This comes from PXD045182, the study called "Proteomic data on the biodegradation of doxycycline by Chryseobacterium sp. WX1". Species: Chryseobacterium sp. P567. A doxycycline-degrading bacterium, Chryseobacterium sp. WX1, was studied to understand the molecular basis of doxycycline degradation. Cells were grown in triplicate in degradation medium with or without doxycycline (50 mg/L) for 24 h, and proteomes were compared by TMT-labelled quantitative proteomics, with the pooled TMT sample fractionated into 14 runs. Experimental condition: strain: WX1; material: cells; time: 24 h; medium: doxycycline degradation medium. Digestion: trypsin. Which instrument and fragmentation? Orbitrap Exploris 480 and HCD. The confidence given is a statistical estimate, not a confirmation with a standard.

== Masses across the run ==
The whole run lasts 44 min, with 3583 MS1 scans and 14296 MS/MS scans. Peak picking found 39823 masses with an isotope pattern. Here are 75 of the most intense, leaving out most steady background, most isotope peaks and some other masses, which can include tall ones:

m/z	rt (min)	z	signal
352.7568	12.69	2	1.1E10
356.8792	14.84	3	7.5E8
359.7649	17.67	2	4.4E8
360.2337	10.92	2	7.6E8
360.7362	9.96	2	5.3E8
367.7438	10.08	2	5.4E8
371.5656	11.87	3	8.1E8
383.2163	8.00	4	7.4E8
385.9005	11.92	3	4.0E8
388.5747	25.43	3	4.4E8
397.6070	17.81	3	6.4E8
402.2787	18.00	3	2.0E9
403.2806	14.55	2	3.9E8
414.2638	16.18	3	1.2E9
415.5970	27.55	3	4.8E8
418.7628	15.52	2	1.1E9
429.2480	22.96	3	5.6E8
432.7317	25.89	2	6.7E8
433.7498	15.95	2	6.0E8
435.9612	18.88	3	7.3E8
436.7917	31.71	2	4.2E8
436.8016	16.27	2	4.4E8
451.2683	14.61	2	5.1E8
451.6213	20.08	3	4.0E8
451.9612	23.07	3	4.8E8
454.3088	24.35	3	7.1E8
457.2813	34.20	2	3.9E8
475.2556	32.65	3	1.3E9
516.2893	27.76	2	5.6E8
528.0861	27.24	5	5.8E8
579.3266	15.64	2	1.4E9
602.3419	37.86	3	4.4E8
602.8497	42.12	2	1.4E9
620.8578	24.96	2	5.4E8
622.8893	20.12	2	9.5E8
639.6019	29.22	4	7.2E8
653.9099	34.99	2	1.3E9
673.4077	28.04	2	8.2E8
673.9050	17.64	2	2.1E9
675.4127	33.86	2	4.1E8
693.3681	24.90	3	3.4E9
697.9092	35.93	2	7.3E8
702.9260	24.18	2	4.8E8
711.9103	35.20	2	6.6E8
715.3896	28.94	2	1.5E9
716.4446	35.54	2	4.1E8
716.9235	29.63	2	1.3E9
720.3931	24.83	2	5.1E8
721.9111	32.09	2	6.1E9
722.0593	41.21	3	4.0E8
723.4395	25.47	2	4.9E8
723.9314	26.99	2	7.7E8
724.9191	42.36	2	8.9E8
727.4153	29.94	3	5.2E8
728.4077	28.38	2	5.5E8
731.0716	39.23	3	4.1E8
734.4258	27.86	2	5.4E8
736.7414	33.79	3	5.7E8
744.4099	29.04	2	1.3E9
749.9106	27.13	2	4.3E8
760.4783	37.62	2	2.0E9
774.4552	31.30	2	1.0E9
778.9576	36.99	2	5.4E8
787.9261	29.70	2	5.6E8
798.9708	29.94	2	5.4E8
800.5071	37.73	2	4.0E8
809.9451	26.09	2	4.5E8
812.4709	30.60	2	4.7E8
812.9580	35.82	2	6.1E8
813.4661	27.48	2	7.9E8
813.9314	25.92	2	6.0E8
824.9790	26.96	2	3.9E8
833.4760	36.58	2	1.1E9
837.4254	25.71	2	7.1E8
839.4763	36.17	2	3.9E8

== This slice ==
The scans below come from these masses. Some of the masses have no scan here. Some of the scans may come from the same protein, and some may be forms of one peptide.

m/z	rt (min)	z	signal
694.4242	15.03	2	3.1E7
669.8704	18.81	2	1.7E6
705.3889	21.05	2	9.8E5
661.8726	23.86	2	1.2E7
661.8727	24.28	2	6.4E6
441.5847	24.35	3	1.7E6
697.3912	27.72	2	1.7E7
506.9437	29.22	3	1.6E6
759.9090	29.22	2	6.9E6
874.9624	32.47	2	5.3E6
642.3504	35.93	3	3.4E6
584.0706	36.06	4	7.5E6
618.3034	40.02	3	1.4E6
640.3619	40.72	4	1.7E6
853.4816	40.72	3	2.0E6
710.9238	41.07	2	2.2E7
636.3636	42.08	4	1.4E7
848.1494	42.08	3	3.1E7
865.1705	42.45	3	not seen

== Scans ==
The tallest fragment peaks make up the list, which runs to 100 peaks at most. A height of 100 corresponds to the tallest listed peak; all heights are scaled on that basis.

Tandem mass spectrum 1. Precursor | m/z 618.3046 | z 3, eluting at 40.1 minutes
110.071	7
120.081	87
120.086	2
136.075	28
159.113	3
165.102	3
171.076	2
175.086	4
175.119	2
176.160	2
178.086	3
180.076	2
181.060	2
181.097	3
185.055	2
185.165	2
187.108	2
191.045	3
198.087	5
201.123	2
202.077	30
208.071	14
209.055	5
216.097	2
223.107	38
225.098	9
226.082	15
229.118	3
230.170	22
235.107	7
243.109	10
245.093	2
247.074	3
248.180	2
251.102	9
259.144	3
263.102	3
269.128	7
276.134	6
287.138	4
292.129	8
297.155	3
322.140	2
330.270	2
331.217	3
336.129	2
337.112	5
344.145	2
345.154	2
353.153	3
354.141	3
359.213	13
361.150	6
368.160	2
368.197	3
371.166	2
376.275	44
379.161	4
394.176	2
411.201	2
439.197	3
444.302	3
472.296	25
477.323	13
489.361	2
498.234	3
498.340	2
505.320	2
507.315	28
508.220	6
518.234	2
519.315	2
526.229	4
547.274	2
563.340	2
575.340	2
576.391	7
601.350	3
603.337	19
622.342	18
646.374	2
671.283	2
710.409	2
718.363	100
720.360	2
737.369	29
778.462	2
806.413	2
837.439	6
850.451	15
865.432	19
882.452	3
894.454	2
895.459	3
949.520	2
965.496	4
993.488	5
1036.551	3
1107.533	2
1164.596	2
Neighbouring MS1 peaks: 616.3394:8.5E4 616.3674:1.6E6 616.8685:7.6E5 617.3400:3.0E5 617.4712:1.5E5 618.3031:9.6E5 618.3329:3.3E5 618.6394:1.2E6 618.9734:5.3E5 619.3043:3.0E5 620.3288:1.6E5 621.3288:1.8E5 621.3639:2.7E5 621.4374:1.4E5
Fragment ions: 376.275 = y1, 507.315 = y2, 622.342 = y3, 737.369 = y4, 850.451 = y5, 949.520 = y6, 1036.551 = y7, 251.102 = b2, 322.140 = b3, 379.161 = b4, 526.229 = b5, 361.150 = b4-H2O, 508.220 = b5-H2O, 671.283 = b6-H2O, 223.107 = a2, 498.234 = a5, 276.134 = internal AGF, 292.129 = internal YAG, 344.145 = internal IDD, 368.160 = internal GFY, 439.197 = internal FYQ, 120.081 = imm(F), 136.075 = imm(Y), 230.170 = cleaved tag
Plausible peptides:
#1 SYAGFYQSVIDDMK(+229.16) (confidence 99%)
Protein: Isocitrate dehydrogenase [NADP] (EU348_09720, A0A411DM65, Chryseobacterium indologenes)

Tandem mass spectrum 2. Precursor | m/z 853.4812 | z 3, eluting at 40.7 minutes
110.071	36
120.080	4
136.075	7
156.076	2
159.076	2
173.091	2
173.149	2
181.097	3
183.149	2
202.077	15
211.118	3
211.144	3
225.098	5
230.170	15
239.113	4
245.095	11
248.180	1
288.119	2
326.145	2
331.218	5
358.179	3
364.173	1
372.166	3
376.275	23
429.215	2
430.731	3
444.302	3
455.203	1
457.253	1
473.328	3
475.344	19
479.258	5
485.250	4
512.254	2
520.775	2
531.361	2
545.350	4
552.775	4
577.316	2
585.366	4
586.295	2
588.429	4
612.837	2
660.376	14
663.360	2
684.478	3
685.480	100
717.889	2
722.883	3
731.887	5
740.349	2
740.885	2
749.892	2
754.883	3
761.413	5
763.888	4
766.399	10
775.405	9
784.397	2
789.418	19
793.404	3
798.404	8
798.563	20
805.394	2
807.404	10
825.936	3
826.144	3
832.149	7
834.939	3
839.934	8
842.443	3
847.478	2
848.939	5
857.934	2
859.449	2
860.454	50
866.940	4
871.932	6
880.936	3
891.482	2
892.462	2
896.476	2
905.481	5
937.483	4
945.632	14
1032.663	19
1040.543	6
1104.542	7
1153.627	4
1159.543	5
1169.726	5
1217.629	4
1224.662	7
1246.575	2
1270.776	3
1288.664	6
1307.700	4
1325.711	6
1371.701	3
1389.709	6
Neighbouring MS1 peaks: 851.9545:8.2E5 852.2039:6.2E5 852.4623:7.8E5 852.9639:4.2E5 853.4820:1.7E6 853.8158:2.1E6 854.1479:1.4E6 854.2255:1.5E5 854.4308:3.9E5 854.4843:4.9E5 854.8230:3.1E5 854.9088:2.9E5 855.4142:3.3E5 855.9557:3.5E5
Fragment ions: 376.275 = y1, 475.344 = y2, 588.429 = y3, 685.480 = y4, 798.563 = y5, 945.632 = y6, 1032.663 = y7, 1169.726 = y8, 585.366 = y8++, 1270.776 = y9, 331.218 = b1, 444.302 = b2, 545.350 = b3, 660.376 = b4, 789.418 = b5, 860.454 = b6, 1104.542 = b8, 1217.629 = b9, 1288.664 = b10, 1389.709 = b11, 763.888 = b12++, 807.404 = b13++, 880.936 = b14++, 937.483 = b15++, 842.443 = b6-H2O, 1040.543 = b8-CH4SO, 1153.627 = b9-CH4SO, 1224.662 = b10-CH4SO, 1325.711 = b11-CH4SO, 1371.701 = b11-H2O, 754.883 = b12-H2O++, 798.404 = b13-H2O++, 871.932 = b14-H2O++, 832.149 = parent-CH4SO+++, 847.478 = parent-H2O+++, 173.091 = internal AT, 183.149 = internal LP-CO, 211.118 = internal TH-CO, 211.144 = internal LP, 225.098 = internal HS, 239.113 = internal TH, 245.095 = internal PM(+15.99), 326.145 = internal THS, 358.179 = internal PM(+15.99)L, 372.166 = internal HSF, 429.215 = internal APM(+15.99)L, 485.250 = internal HSFL, 110.071 = imm(H), 120.080 = imm(F), 230.170 = cleaved tag
Plausible peptides:
#1 (+229.16)-TLTDEAPM(+15.99)LATHSFLPIVK(+229.16) (confidence 99%)
Protein: Isocitrate dehydrogenase [NADP] (EU348_09720, A0A411DM65, Chryseobacterium indologenes)

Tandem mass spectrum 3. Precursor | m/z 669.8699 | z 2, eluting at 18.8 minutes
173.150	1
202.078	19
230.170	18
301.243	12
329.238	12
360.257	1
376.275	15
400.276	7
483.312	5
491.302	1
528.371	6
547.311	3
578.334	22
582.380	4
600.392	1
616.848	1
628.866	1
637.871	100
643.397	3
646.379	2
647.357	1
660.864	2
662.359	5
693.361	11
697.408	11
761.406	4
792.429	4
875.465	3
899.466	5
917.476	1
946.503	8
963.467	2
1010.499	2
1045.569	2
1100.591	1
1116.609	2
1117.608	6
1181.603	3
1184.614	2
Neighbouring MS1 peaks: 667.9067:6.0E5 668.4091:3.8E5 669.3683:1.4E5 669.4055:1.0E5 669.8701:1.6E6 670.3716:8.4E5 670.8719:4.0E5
Fragment ions: 376.275 = y1, 491.302 = y2, 578.334 = y3, 693.361 = y4, 792.429 = y5, 1010.499 = y7, 329.238 = b1, 400.276 = b2, 547.311 = b3, 646.379 = b4, 761.406 = b5, 963.467 = b7, 875.465 = y6-CH4SO, 946.503 = y7-CH4SO, 483.312 = b3-CH4SO, 582.380 = b4-CH4SO, 697.408 = b5-CH4SO, 899.466 = b7-CH4SO, 301.243 = a1, 637.871 = parent-CH4SO++, 660.864 = parent-H2O++, 230.170 = cleaved tag
Plausible peptides:
#1 (+229.16)-VAM(+15.99)VN(+0.98)SDK(+229.16) (confidence 99%)
Protein: Isocitrate dehydrogenase [NADP] (EU348_09720, A0A411DM65, Chryseobacterium indologenes)

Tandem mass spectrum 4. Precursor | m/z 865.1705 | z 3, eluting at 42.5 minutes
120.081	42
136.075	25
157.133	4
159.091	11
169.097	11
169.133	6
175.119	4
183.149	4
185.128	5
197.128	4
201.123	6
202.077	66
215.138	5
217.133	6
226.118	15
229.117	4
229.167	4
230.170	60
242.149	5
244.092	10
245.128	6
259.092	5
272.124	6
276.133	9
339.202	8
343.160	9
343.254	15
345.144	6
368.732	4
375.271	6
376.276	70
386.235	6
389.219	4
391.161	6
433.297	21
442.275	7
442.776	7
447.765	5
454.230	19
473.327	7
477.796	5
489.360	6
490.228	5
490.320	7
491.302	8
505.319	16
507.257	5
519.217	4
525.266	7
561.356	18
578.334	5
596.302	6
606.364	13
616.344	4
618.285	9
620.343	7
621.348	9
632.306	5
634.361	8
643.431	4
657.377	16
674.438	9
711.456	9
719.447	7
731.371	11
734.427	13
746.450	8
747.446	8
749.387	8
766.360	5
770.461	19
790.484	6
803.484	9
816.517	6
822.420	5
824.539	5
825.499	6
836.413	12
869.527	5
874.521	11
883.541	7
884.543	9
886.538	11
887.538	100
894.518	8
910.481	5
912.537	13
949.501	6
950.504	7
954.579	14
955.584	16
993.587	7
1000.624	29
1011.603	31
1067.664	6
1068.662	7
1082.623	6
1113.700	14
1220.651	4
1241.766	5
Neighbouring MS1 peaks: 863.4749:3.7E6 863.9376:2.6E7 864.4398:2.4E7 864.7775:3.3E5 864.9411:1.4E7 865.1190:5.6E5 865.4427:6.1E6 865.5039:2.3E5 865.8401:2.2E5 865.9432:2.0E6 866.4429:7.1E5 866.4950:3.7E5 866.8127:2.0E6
Fragment ions: 376.276 = y1, 433.297 = y2, 561.356 = y3, 674.438 = y4, 803.484 = y5, 874.521 = y6, 343.254 = b1, 825.499 = b6, 912.537 = b7, 1011.603 = b8, 734.427 = y12-H2O++, 894.518 = b7-H2O, 993.587 = b8-H2O, 884.543 = a7, 230.170 = cleaved tag
Plausible peptides:
#1 (+229.16)-LPNISASVPQLDAAIAELQGK(+229.16) (confidence 99%)
Protein: Isocitrate dehydrogenase [NADP] (EU348_09720, A0A411DM65, Chryseobacterium indologenes)

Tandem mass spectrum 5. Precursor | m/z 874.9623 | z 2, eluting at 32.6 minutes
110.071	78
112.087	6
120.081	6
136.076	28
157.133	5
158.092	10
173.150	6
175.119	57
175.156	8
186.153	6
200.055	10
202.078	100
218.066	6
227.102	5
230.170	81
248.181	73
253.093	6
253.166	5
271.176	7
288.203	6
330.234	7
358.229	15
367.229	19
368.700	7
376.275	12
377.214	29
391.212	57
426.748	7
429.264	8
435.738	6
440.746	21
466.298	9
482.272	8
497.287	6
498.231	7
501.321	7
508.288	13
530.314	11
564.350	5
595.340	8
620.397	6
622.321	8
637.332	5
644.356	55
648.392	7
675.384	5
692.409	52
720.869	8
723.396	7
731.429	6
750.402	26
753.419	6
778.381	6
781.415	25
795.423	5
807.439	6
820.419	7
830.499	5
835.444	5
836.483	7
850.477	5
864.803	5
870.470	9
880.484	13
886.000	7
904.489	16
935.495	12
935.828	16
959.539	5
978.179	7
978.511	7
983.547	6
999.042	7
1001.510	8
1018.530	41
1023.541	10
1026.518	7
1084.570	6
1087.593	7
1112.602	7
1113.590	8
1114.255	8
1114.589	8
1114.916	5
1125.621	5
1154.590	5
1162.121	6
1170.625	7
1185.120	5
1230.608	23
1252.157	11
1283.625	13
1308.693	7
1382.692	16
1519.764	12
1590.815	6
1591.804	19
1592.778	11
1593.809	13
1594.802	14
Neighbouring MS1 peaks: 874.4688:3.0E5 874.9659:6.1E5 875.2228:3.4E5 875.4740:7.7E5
Fragment ions: 175.119 = y1, 288.203 = y2, 508.288 = y4, 637.332 = y5, 1026.518 = y8, 1154.590 = y9, 1283.625 = y10, 1382.692 = y11, 367.229 = b1, 466.298 = b2, 595.340 = b3, 723.396 = b4, 870.470 = b5, 983.547 = b6, 1112.602 = b7, 158.092 = y1-NH3, 271.176 = y2-NH3, 110.071 = imm(H), 112.087 = imm(R-NH3), 120.081 = imm(F), 136.076 = imm(Y), 230.170 = cleaved tag
Plausible peptides:
#1 (+229.16)-HVEQFLEEGYLR (confidence 60%)
#2 (+229.16)-HVEQFIEEGYLR (confidence 35%)
These differ only by I and L, which have the same mass.
Protein: a variant or close relative of Isocitrate dehydrogenase [NADP] (EU348_09720, A0A411DM65, Chryseobacterium indologenes)

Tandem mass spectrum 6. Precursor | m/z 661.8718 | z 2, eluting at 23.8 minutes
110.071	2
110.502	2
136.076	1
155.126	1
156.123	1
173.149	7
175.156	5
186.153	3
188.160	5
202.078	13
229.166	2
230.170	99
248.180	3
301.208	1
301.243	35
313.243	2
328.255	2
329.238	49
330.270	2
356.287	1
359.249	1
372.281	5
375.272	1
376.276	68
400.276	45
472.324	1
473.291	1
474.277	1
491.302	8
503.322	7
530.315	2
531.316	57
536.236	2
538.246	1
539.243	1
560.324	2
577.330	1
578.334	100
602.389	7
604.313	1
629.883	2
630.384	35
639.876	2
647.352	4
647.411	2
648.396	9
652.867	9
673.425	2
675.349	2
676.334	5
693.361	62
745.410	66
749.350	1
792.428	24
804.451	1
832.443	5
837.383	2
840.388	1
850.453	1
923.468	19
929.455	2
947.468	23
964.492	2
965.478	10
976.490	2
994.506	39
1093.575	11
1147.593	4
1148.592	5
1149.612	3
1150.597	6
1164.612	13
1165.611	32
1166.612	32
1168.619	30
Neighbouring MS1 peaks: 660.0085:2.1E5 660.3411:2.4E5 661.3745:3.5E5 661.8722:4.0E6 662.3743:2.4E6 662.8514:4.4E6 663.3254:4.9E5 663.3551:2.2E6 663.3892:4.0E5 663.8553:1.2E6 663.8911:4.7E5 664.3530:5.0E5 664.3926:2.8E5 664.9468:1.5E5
Relative to scan 3, this peptide measures about 16.00 Da lighter. Shared peaks include that scan's b1, b2, y1, y2, y3, y4 and y5. Moved by the same mass: that scan's b3 to 531.316, b4 to 630.384, b5 to 745.410, b7 to 947.468, y7 to 994.506.
Fragment ions: 376.276 = y1, 491.302 = y2, 578.334 = y3, 693.361 = y4, 792.428 = y5, 923.468 = y6, 994.506 = y7, 329.238 = b1, 400.276 = b2, 531.316 = b3, 630.384 = b4, 745.410 = b5, 832.443 = b6, 947.468 = b7, 359.249 = y1-NH3, 473.291 = y2-H2O, 474.277 = y2-NH3, 560.324 = y3-H2O, 675.349 = y4-H2O, 676.334 = y4-NH3, 976.490 = y7-H2O, 929.455 = b7-H2O, 301.243 = a1, 372.281 = a2, 503.322 = a3, 602.389 = a4, 804.451 = a6, 652.867 = parent-H2O++, 230.170 = cleaved tag
Plausible peptides:
#1 (+229.16)-VAMVN(+0.98)SDK(+229.16) (confidence 99%)
Protein: Isocitrate dehydrogenase [NADP] (EU348_09720, A0A411DM65, Chryseobacterium indologenes)

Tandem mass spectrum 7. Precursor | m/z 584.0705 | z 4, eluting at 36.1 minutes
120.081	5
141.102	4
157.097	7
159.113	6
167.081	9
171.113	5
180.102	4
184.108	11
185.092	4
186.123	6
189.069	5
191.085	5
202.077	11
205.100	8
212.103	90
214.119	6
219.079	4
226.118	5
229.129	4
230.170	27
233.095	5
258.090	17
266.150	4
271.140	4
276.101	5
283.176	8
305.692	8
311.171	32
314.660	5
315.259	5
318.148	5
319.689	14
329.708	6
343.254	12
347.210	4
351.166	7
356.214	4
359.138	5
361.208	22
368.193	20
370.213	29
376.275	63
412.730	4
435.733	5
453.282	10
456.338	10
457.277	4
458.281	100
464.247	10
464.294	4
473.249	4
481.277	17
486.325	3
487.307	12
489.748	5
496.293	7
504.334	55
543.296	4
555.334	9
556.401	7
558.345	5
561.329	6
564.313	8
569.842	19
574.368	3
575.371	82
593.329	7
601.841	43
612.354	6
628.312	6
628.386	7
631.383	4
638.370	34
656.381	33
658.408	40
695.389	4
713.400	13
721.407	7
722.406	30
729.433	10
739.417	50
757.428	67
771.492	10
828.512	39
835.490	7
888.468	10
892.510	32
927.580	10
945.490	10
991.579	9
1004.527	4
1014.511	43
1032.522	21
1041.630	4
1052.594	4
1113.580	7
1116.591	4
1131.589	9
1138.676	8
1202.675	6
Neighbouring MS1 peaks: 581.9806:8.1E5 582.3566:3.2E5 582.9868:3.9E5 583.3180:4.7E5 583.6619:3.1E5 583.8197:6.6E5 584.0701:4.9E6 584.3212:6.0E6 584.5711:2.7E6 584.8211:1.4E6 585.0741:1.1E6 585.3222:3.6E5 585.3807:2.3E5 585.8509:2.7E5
Fragment ions: 376.275 = y1, 504.334 = y2, 575.371 = y3, 722.406 = y4, 835.490 = y5, 892.510 = y6, 991.579 = y7, 496.293 = y7++, 1202.675 = y9, 601.841 = y9++, 343.254 = b1, 458.281 = b2, 555.334 = b3, 656.381 = b4, 757.428 = b5, 888.468 = b6, 945.490 = b7, 1032.522 = b8, 1131.589 = b9, 486.325 = y2-H2O, 487.307 = y2-NH3, 558.345 = y3-NH3, 658.408 = y4-CH4SO, 771.492 = y5-CH4SO, 828.512 = y6-CH4SO, 927.580 = y7-CH4SO, 464.294 = y7-CH4SO++, 1041.630 = y8-CH4SO, 1138.676 = y9-CH4SO, 569.842 = y9-CH4SO++, 593.329 = y9-NH3++, 638.370 = b4-H2O, 739.417 = b5-H2O, 1014.511 = b8-H2O, 1113.580 = b9-H2O, 315.259 = a1, 628.386 = a4, 729.433 = a5, 1004.527 = a8, 157.097 = internal VG, 171.113 = internal GL, 184.108 = internal PN-CO, 186.123 = internal NV-CO, 189.069 = internal MG, 191.085 = internal M(+15.99)A-CO, 205.100 = internal TM-CO, 212.103 = internal PN, 214.119 = internal NV, 219.079 = internal M(+15.99)A, 233.095 = internal TM, 258.090 = internal MGS-H2O, 271.140 = internal NVG, 276.101 = internal MGS, 311.171 = internal VPN, 318.148 = internal GLM(+15.99), 368.193 = internal PNVG, 481.277 = internal PNVGL, 628.312 = internal PNVGLM(+15.99), 230.170 = cleaved tag
Plausible peptides:
#1 (+229.16)-LDPTTMGSVPNVGLM(+15.99)AQK(+229.16) (confidence 99%)
Protein: Isocitrate dehydrogenase [NADP] (EU348_09720, A0A411DM65, Chryseobacterium indologenes)

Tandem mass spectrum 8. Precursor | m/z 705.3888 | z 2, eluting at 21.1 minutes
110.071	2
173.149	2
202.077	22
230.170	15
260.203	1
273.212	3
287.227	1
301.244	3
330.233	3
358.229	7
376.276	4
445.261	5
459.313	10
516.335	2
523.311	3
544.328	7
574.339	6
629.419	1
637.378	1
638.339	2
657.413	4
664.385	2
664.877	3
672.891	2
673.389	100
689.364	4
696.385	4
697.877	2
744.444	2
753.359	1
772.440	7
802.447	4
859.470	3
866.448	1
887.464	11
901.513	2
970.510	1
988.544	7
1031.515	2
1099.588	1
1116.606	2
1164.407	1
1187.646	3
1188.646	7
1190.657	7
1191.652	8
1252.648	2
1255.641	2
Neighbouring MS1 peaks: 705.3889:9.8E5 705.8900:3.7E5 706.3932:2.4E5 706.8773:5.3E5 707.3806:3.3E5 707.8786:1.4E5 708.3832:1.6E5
Fragment ions: 376.276 = y1, 523.311 = y2, 638.339 = y3, 753.359 = y4, 866.448 = y5, 358.229 = b1, 445.261 = b2, 544.328 = b3, 657.413 = b4, 772.440 = b5, 887.464 = b6, 459.313 = y2-CH4SO, 574.339 = y3-CH4SO, 689.364 = y4-CH4SO, 802.447 = y5-CH4SO, 901.513 = y6-CH4SO, 988.544 = y7-CH4SO, 970.510 = b7-CH4SO, 330.233 = a1, 516.335 = a3, 629.419 = a4, 744.444 = a5, 859.470 = a6, 673.389 = parent-CH4SO++, 696.385 = parent-H2O++, 230.170 = cleaved tag
Plausible peptides:
#1 (+229.16)-QSVIDDM(+15.99)K(+229.16) (confidence 99%)
Protein: Isocitrate dehydrogenase [NADP] (EU348_09720, A0A411DM65, Chryseobacterium indologenes)

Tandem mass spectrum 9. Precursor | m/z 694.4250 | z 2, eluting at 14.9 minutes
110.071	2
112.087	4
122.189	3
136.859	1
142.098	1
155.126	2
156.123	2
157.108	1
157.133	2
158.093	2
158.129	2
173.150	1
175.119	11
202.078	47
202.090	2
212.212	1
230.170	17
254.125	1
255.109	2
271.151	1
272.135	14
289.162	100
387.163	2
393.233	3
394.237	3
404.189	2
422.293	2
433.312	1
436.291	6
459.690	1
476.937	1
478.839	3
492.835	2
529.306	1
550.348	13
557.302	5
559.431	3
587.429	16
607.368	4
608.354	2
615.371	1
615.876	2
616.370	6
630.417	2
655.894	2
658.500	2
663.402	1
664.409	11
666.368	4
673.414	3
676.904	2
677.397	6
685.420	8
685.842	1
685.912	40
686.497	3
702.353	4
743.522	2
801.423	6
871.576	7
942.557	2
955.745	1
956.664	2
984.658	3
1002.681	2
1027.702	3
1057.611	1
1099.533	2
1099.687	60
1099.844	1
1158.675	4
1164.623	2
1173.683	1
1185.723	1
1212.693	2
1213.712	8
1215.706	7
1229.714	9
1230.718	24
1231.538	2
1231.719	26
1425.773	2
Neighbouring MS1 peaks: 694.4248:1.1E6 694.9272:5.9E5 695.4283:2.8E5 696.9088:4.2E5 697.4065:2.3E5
Fragment ions: 175.119 = y1, 289.162 = y2, 404.189 = y3, 702.353 = y6, 801.423 = y7, 587.429 = b1, 686.497 = b2, 743.522 = b3, 871.576 = b4, 436.291 = b4++, 984.658 = b5, 492.835 = b5++, 1099.687 = b6, 550.348 = b6++, 607.368 = b7++, 157.108 = y1-H2O, 158.093 = y1-NH3, 271.151 = y2-H2O, 272.135 = y2-NH3, 387.163 = y3-NH3, 559.431 = a1, 658.500 = a2, 956.664 = a5, 685.420 = parent-H2O++, 685.912 = parent-NH3++, 112.087 = imm(R-NH3), 230.170 = cleaved tag
Plausible peptides:
#1 (+229.16)-K(+229.16)VGQIDNR (confidence 99%)
Protein: Isocitrate dehydrogenase [NADP] (EU348_09720, A0A411DM65, Chryseobacterium indologenes)

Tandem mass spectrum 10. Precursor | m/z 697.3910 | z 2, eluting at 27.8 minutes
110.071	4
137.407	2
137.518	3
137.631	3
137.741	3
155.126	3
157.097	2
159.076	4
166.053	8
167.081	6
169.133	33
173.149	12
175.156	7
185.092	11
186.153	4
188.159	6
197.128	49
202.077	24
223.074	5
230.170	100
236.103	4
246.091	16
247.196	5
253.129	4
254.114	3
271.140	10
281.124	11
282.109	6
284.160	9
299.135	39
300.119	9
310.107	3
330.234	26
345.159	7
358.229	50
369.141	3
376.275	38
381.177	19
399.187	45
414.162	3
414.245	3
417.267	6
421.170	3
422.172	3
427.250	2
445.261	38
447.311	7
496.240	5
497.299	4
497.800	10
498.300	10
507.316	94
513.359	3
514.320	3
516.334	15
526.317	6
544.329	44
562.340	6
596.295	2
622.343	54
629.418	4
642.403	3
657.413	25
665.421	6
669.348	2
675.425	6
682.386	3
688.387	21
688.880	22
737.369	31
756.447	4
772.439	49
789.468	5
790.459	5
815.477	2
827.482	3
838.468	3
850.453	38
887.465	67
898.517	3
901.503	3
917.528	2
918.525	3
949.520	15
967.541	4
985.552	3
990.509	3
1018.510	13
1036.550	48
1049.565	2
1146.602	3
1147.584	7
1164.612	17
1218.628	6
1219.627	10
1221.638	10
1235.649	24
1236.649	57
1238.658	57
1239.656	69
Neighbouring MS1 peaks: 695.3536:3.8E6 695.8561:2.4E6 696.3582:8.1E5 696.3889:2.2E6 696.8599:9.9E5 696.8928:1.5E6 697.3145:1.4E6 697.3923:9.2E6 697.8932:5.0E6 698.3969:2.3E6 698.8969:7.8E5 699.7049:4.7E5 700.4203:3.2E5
Compared with scan 8, this peptide measures about 16.00 Da lighter. Recurring here: that scan's b1, b2, b3, b4, b5, b6 and y1. Shifted by that mass: scan 8's y2 to 507.316, y3 to 622.343, y4 to 737.369, y5 to 850.453.
Fragment ions: 376.275 = y1, 507.316 = y2, 622.343 = y3, 737.369 = y4, 850.453 = y5, 949.520 = y6, 1036.550 = y7, 358.229 = b1, 445.261 = b2, 544.329 = b3, 657.413 = b4, 772.439 = b5, 887.465 = b6, 1018.510 = b7, 427.250 = b2-H2O, 526.317 = b3-H2O, 330.234 = a1, 417.267 = a2, 516.334 = a3, 629.418 = a4, 990.509 = a7, 688.387 = parent-H2O++, 688.880 = parent-NH3++, 230.170 = cleaved tag
Plausible peptides:
#1 (+229.16)-QSVIDDMK(+229.16) (confidence 99%)
Protein: Isocitrate dehydrogenase [NADP] (EU348_09720, A0A411DM65, Chryseobacterium indologenes)

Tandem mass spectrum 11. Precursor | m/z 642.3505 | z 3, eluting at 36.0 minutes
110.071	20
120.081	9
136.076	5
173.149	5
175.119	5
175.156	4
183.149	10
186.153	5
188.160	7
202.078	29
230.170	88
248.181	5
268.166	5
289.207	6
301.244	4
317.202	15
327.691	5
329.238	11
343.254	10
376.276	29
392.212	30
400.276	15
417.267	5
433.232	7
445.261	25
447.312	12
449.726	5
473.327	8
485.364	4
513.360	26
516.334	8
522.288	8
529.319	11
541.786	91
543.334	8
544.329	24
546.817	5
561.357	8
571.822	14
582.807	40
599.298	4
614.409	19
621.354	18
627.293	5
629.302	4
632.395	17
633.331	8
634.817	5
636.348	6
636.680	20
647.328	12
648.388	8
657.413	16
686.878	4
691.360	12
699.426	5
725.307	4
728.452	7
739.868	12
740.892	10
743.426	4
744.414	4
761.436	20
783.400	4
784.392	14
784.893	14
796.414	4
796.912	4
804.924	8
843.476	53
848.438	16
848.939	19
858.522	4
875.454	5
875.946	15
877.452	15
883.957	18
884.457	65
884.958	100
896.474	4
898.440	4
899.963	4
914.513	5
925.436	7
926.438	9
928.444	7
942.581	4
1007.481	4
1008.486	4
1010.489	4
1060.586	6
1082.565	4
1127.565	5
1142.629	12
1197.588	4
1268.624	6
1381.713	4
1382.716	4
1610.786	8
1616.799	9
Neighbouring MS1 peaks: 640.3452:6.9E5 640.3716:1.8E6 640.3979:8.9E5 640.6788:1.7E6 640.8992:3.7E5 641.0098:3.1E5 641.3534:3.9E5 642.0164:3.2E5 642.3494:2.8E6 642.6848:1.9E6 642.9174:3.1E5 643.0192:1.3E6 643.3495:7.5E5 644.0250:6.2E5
Fragment ions: 376.276 = y1, 447.312 = y2, 561.357 = y3, 632.395 = y4, 392.212 = y5++, 898.440 = y6, 449.726 = y6++, 1082.565 = y8, 541.786 = y8++, 1197.588 = y9, 599.298 = y9++, 1268.624 = y10, 634.817 = y10++, 1381.713 = y11, 691.360 = y11++, 740.892 = y12++, 804.924 = y13++, 317.202 = b1, 445.261 = b2, 544.329 = b3, 657.413 = b4, 728.452 = b5, 843.476 = b6, 914.513 = b7, 1142.629 = b9, 796.414 = y13-NH3++, 289.207 = a1, 417.267 = a2, 516.334 = a3, 636.348 = parent-H2O+++, 636.680 = parent-NH3+++, 230.170 = cleaved tag, 796.912 = y13-NH3++ isotope, 1382.716 = y11 isotope
Plausible peptides:
#1 (+229.16)-SQVLADALDEANAK(+229.16) with a sodium ion in place of a proton (+21.982 Da); the site is not settled (confidence 90%)
Protein: Isocitrate dehydrogenase [NADP] (EU348_09720, A0A411DM65, Chryseobacterium indologenes)

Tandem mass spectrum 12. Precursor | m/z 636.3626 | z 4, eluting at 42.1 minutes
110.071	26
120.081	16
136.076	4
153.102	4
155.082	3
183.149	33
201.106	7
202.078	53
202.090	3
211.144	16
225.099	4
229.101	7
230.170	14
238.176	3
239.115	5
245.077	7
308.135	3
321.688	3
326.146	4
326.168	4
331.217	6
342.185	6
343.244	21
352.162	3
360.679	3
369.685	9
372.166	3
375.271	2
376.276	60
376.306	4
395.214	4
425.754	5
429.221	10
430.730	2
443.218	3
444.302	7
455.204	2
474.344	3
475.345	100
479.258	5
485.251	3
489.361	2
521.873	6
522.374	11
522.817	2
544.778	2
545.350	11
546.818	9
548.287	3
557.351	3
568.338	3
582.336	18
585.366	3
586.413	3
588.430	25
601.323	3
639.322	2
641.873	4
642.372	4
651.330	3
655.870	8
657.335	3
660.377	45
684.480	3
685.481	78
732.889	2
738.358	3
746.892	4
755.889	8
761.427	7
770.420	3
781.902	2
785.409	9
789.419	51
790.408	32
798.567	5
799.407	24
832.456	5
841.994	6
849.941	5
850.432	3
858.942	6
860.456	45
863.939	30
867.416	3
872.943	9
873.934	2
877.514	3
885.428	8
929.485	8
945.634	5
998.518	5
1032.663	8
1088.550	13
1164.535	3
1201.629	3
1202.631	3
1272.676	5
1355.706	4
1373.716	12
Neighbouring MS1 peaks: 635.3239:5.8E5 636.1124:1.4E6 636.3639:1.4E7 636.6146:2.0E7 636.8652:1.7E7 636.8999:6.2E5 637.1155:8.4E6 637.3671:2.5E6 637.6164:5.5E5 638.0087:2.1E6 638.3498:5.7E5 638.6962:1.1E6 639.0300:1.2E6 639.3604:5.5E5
Against scan 2, this peptide measures about 16.00 Da lighter. The peaks in common include that scan's y1, y2, y3, y4, y5, y6, y7 and y8++. Shifted by that mass, divided by the ion's charge: that scan's b8 to 1088.550, b9 to 1201.629, b10 to 1272.676, b11 to 1373.716, b12++ to 755.889.
Fragment ions: 376.276 = y1, 475.345 = y2, 238.176 = y2++, 588.430 = y3, 685.481 = y4, 343.244 = y4++, 798.567 = y5, 945.634 = y6, 1032.663 = y7, 585.366 = y8++, 841.994 = y13++, 877.514 = y14++, 331.217 = b1, 444.302 = b2, 545.350 = b3, 660.377 = b4, 789.419 = b5, 860.456 = b6, 1088.550 = b8, 1201.629 = b9, 1272.676 = b10, 1373.716 = b11, 755.889 = b12++, 799.407 = b13++, 872.943 = b14++, 929.485 = b15++, 642.372 = b4-H2O, 1355.706 = b11-H2O, 746.892 = b12-H2O++, 790.408 = b13-H2O++, 863.939 = b14-H2O++, 761.427 = a5, 832.456 = a6, 183.149 = internal LP-CO, 201.106 = internal PM-CO, 211.144 = internal LP, 225.099 = internal HS, 229.101 = internal PM, 239.115 = internal TH, 245.077 = internal DE, 308.135 = internal THS-H2O, 326.146 = internal THS, 342.185 = internal PML, 372.166 = internal HSF, 485.251 = internal HSFL, 651.330 = internal PMLATH, 110.071 = imm(H), 120.081 = imm(F), 230.170 = cleaved tag, 1202.631 = b9 isotope
Plausible peptides:
#1 (+229.16)-TLTDEAPMLATHSFLPIVK(+229.16) (confidence 99%)
Protein: Isocitrate dehydrogenase [NADP] (EU348_09720, A0A411DM65, Chryseobacterium indologenes)

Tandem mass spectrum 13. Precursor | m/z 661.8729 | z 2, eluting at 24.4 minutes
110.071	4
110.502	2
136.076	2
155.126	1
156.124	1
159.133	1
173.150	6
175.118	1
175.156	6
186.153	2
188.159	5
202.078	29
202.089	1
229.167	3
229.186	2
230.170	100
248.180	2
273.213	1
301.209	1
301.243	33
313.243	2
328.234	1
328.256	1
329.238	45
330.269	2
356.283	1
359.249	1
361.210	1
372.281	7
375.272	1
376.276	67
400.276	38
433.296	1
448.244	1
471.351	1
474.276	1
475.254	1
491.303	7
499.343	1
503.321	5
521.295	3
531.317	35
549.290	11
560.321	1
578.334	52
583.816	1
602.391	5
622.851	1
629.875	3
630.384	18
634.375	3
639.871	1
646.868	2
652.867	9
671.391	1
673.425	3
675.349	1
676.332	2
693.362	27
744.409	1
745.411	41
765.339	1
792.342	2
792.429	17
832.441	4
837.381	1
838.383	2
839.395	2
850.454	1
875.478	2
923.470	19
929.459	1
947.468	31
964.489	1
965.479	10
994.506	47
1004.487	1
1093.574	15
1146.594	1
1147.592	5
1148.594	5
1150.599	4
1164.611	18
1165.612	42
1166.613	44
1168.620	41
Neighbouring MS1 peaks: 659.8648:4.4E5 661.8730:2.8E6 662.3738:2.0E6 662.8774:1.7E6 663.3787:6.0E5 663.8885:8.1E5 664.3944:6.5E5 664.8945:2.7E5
The same precursor as scan 6. Recurring here: that scan's b7, y1, y2, y3, y4, y5, y6 and y7.
Fragment ions: 376.276 = y1, 491.303 = y2, 578.334 = y3, 693.362 = y4, 792.429 = y5, 923.470 = y6, 994.506 = y7, 329.238 = b1, 400.276 = b2, 531.317 = b3, 630.384 = b4, 745.411 = b5, 832.441 = b6, 947.468 = b7, 359.249 = y1-NH3, 474.276 = y2-NH3, 560.321 = y3-H2O, 675.349 = y4-H2O, 676.332 = y4-NH3, 929.459 = b7-H2O, 301.243 = a1, 372.281 = a2, 503.321 = a3, 602.391 = a4, 652.867 = parent-H2O++, 230.170 = cleaved tag
Plausible peptides:
#1 (+229.16)-VAMVN(+0.98)SDK(+229.16) (confidence 99%)
Protein: Isocitrate dehydrogenase [NADP] (EU348_09720, A0A411DM65, Chryseobacterium indologenes)

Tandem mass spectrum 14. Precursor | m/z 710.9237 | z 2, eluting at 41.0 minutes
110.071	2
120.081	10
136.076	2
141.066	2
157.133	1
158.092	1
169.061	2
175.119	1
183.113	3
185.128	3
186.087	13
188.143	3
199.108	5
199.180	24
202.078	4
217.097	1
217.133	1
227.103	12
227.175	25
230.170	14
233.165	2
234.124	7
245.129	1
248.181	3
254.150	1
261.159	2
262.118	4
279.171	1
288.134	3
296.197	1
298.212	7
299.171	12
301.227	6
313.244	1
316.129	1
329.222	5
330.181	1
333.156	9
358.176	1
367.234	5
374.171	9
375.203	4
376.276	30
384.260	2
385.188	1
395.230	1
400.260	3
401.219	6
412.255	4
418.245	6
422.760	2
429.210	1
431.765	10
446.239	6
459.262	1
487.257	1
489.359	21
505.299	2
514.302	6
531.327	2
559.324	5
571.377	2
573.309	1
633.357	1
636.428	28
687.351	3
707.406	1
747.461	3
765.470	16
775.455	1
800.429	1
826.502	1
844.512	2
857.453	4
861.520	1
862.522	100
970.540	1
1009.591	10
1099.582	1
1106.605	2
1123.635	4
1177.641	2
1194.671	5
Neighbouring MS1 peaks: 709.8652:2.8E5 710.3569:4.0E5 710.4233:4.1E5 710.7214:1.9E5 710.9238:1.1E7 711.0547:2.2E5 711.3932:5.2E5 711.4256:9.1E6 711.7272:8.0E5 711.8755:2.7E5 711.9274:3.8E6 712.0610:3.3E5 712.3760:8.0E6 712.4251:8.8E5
Fragment ions: 376.276 = y1, 489.359 = y2, 636.428 = y3, 765.470 = y4, 862.522 = y5, 431.765 = y5++, 1009.591 = y6, 505.299 = y6++, 1123.635 = y7, 1194.671 = y8, 227.175 = b2, 298.212 = b3, 412.255 = b4, 559.324 = b5, 747.461 = y4-H2O, 844.512 = y5-H2O, 422.760 = y5-H2O++, 1106.605 = y7-NH3, 1177.641 = y8-NH3, 395.230 = b4-NH3, 199.180 = a2, 384.260 = a4, 531.327 = a5, 157.133 = internal LA-CO, 158.092 = internal AN-CO, 185.128 = internal LA, 186.087 = internal AN, 199.108 = internal PE-CO, 217.133 = internal FP-CO, 227.103 = internal PE, 233.165 = internal FL-CO, 234.124 = internal NF-CO, 245.129 = internal FP, 261.159 = internal FL, 262.118 = internal NF, 299.171 = internal LAN, 333.156 = internal ANF, 374.171 = internal FPE, 446.239 = internal LANF, 487.257 = internal PEFL, 120.081 = imm(F), 230.170 = cleaved tag
Plausible peptides:
#1 ILANFPEFLK(+229.16) (confidence 99%)
Protein: Isocitrate dehydrogenase [NADP] (EU348_09720, A0A411DM65, Chryseobacterium indologenes)

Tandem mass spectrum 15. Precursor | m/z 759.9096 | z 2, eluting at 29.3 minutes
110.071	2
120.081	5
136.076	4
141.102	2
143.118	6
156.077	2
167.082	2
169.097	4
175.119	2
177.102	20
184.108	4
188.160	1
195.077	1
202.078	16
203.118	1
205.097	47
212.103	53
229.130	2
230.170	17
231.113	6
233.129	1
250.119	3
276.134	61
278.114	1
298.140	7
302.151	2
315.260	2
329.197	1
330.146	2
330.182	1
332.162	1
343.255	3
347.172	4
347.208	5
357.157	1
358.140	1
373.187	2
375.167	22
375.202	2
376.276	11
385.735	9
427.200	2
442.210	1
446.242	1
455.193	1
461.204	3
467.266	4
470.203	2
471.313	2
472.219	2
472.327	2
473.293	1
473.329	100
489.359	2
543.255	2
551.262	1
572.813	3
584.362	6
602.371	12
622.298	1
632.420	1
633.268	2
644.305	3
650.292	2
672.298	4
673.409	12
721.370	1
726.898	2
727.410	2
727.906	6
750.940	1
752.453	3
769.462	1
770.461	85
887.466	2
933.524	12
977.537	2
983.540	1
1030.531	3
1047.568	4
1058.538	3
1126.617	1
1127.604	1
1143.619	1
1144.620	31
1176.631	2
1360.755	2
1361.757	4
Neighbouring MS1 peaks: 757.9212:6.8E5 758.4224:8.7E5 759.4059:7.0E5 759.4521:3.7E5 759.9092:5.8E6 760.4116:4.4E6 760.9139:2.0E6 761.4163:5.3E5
Fragment ions: 376.276 = y1, 473.329 = y2, 602.371 = y3, 673.409 = y4, 770.461 = y5, 933.524 = y6, 467.266 = y6++, 1047.568 = y7, 1144.620 = y8, 572.813 = y8++, 205.097 = b2, 276.134 = b3, 375.202 = b4, 584.362 = y3-H2O, 752.453 = y5-H2O, 1126.617 = y8-H2O, 177.102 = a2, 347.208 = a4, 141.102 = internal PA-CO, 169.097 = internal PA, 184.108 = internal PN-CO, 212.103 = internal PN, 250.119 = internal NY-CO, 278.114 = internal NY, 298.140 = internal PAE, 332.162 = internal YPA, 375.167 = internal PNY, 461.204 = internal YPAE, 472.219 = internal PNYP, 543.255 = internal PNYPA, 672.298 = internal PNYPAE, 120.081 = imm(F), 136.076 = imm(Y), 230.170 = cleaved tag
Plausible peptides:
#1 GFAVPNYPAEPK(+229.16) (confidence 99%)
Protein: Isocitrate dehydrogenase [NADP] (EU348_09720, A0A411DM65, Chryseobacterium indologenes)

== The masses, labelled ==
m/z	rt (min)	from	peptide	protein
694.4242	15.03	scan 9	(+229.16)-K(+229.16)VGQIDNR	Isocitrate dehydrogenase [NADP] (A0A411DM65)
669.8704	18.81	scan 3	(+229.16)-VAM(+15.99)VN(+0.98)SDK(+229.16)	Isocitrate dehydrogenase [NADP] (A0A411DM65)
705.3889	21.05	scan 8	(+229.16)-QSVIDDM(+15.99)K(+229.16)	Isocitrate dehydrogenase [NADP] (A0A411DM65)
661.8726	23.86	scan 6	(+229.16)-VAMVN(+0.98)SDK(+229.16)	Isocitrate dehydrogenase [NADP] (A0A411DM65)
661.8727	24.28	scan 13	(+229.16)-VAMVN(+0.98)SDK(+229.16)	Isocitrate dehydrogenase [NADP] (A0A411DM65)
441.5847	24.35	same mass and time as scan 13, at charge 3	(+229.16)-VAMVN(+0.98)SDK(+229.16)	Isocitrate dehydrogenase [NADP] (A0A411DM65)
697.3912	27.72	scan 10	(+229.16)-QSVIDDMK(+229.16)	Isocitrate dehydrogenase [NADP] (A0A411DM65)
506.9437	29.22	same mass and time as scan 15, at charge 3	GFAVPNYPAEPK(+229.16)	Isocitrate dehydrogenase [NADP] (A0A411DM65)
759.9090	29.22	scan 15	GFAVPNYPAEPK(+229.16)	Isocitrate dehydrogenase [NADP] (A0A411DM65)
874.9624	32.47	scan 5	(+229.16)-HVEQFLEEGYLR (I or L uncertain)	a variant or close relative of Isocitrate dehydrogenase [NADP] (A0A411DM65)
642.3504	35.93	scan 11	(+229.16)-SQVLADALDEANAK(+229.16) with a sodium ion in place of a proton (+21.982 Da); the site is not settled	Isocitrate dehydrogenase [NADP] (A0A411DM65)
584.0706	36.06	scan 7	(+229.16)-LDPTTMGSVPNVGLM(+15.99)AQK(+229.16)	Isocitrate dehydrogenase [NADP] (A0A411DM65)
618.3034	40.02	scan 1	SYAGFYQSVIDDMK(+229.16)	Isocitrate dehydrogenase [NADP] (A0A411DM65)
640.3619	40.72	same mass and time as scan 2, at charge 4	(+229.16)-TLTDEAPM(+15.99)LATHSFLPIVK(+229.16)	Isocitrate dehydrogenase [NADP] (A0A411DM65)
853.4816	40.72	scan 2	(+229.16)-TLTDEAPM(+15.99)LATHSFLPIVK(+229.16)	Isocitrate dehydrogenase [NADP] (A0A411DM65)
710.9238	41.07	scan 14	ILANFPEFLK(+229.16)	Isocitrate dehydrogenase [NADP] (A0A411DM65)
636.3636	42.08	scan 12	(+229.16)-TLTDEAPMLATHSFLPIVK(+229.16)	Isocitrate dehydrogenase [NADP] (A0A411DM65)
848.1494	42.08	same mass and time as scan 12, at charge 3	(+229.16)-TLTDEAPMLATHSFLPIVK(+229.16)	Isocitrate dehydrogenase [NADP] (A0A411DM65)
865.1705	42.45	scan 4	(+229.16)-LPNISASVPQLDAAIAELQGK(+229.16)	Isocitrate dehydrogenase [NADP] (A0A411DM65)

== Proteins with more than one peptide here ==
- Scans 1, 2, 3, 4, 5, 6, 7, 8, 9, 10, 11, 12, 13, 14 and 15: 11 peptides of Isocitrate dehydrogenase [NADP] (EU348_09720, A0A411DM65, Chryseobacterium indologenes) or of its close relatives.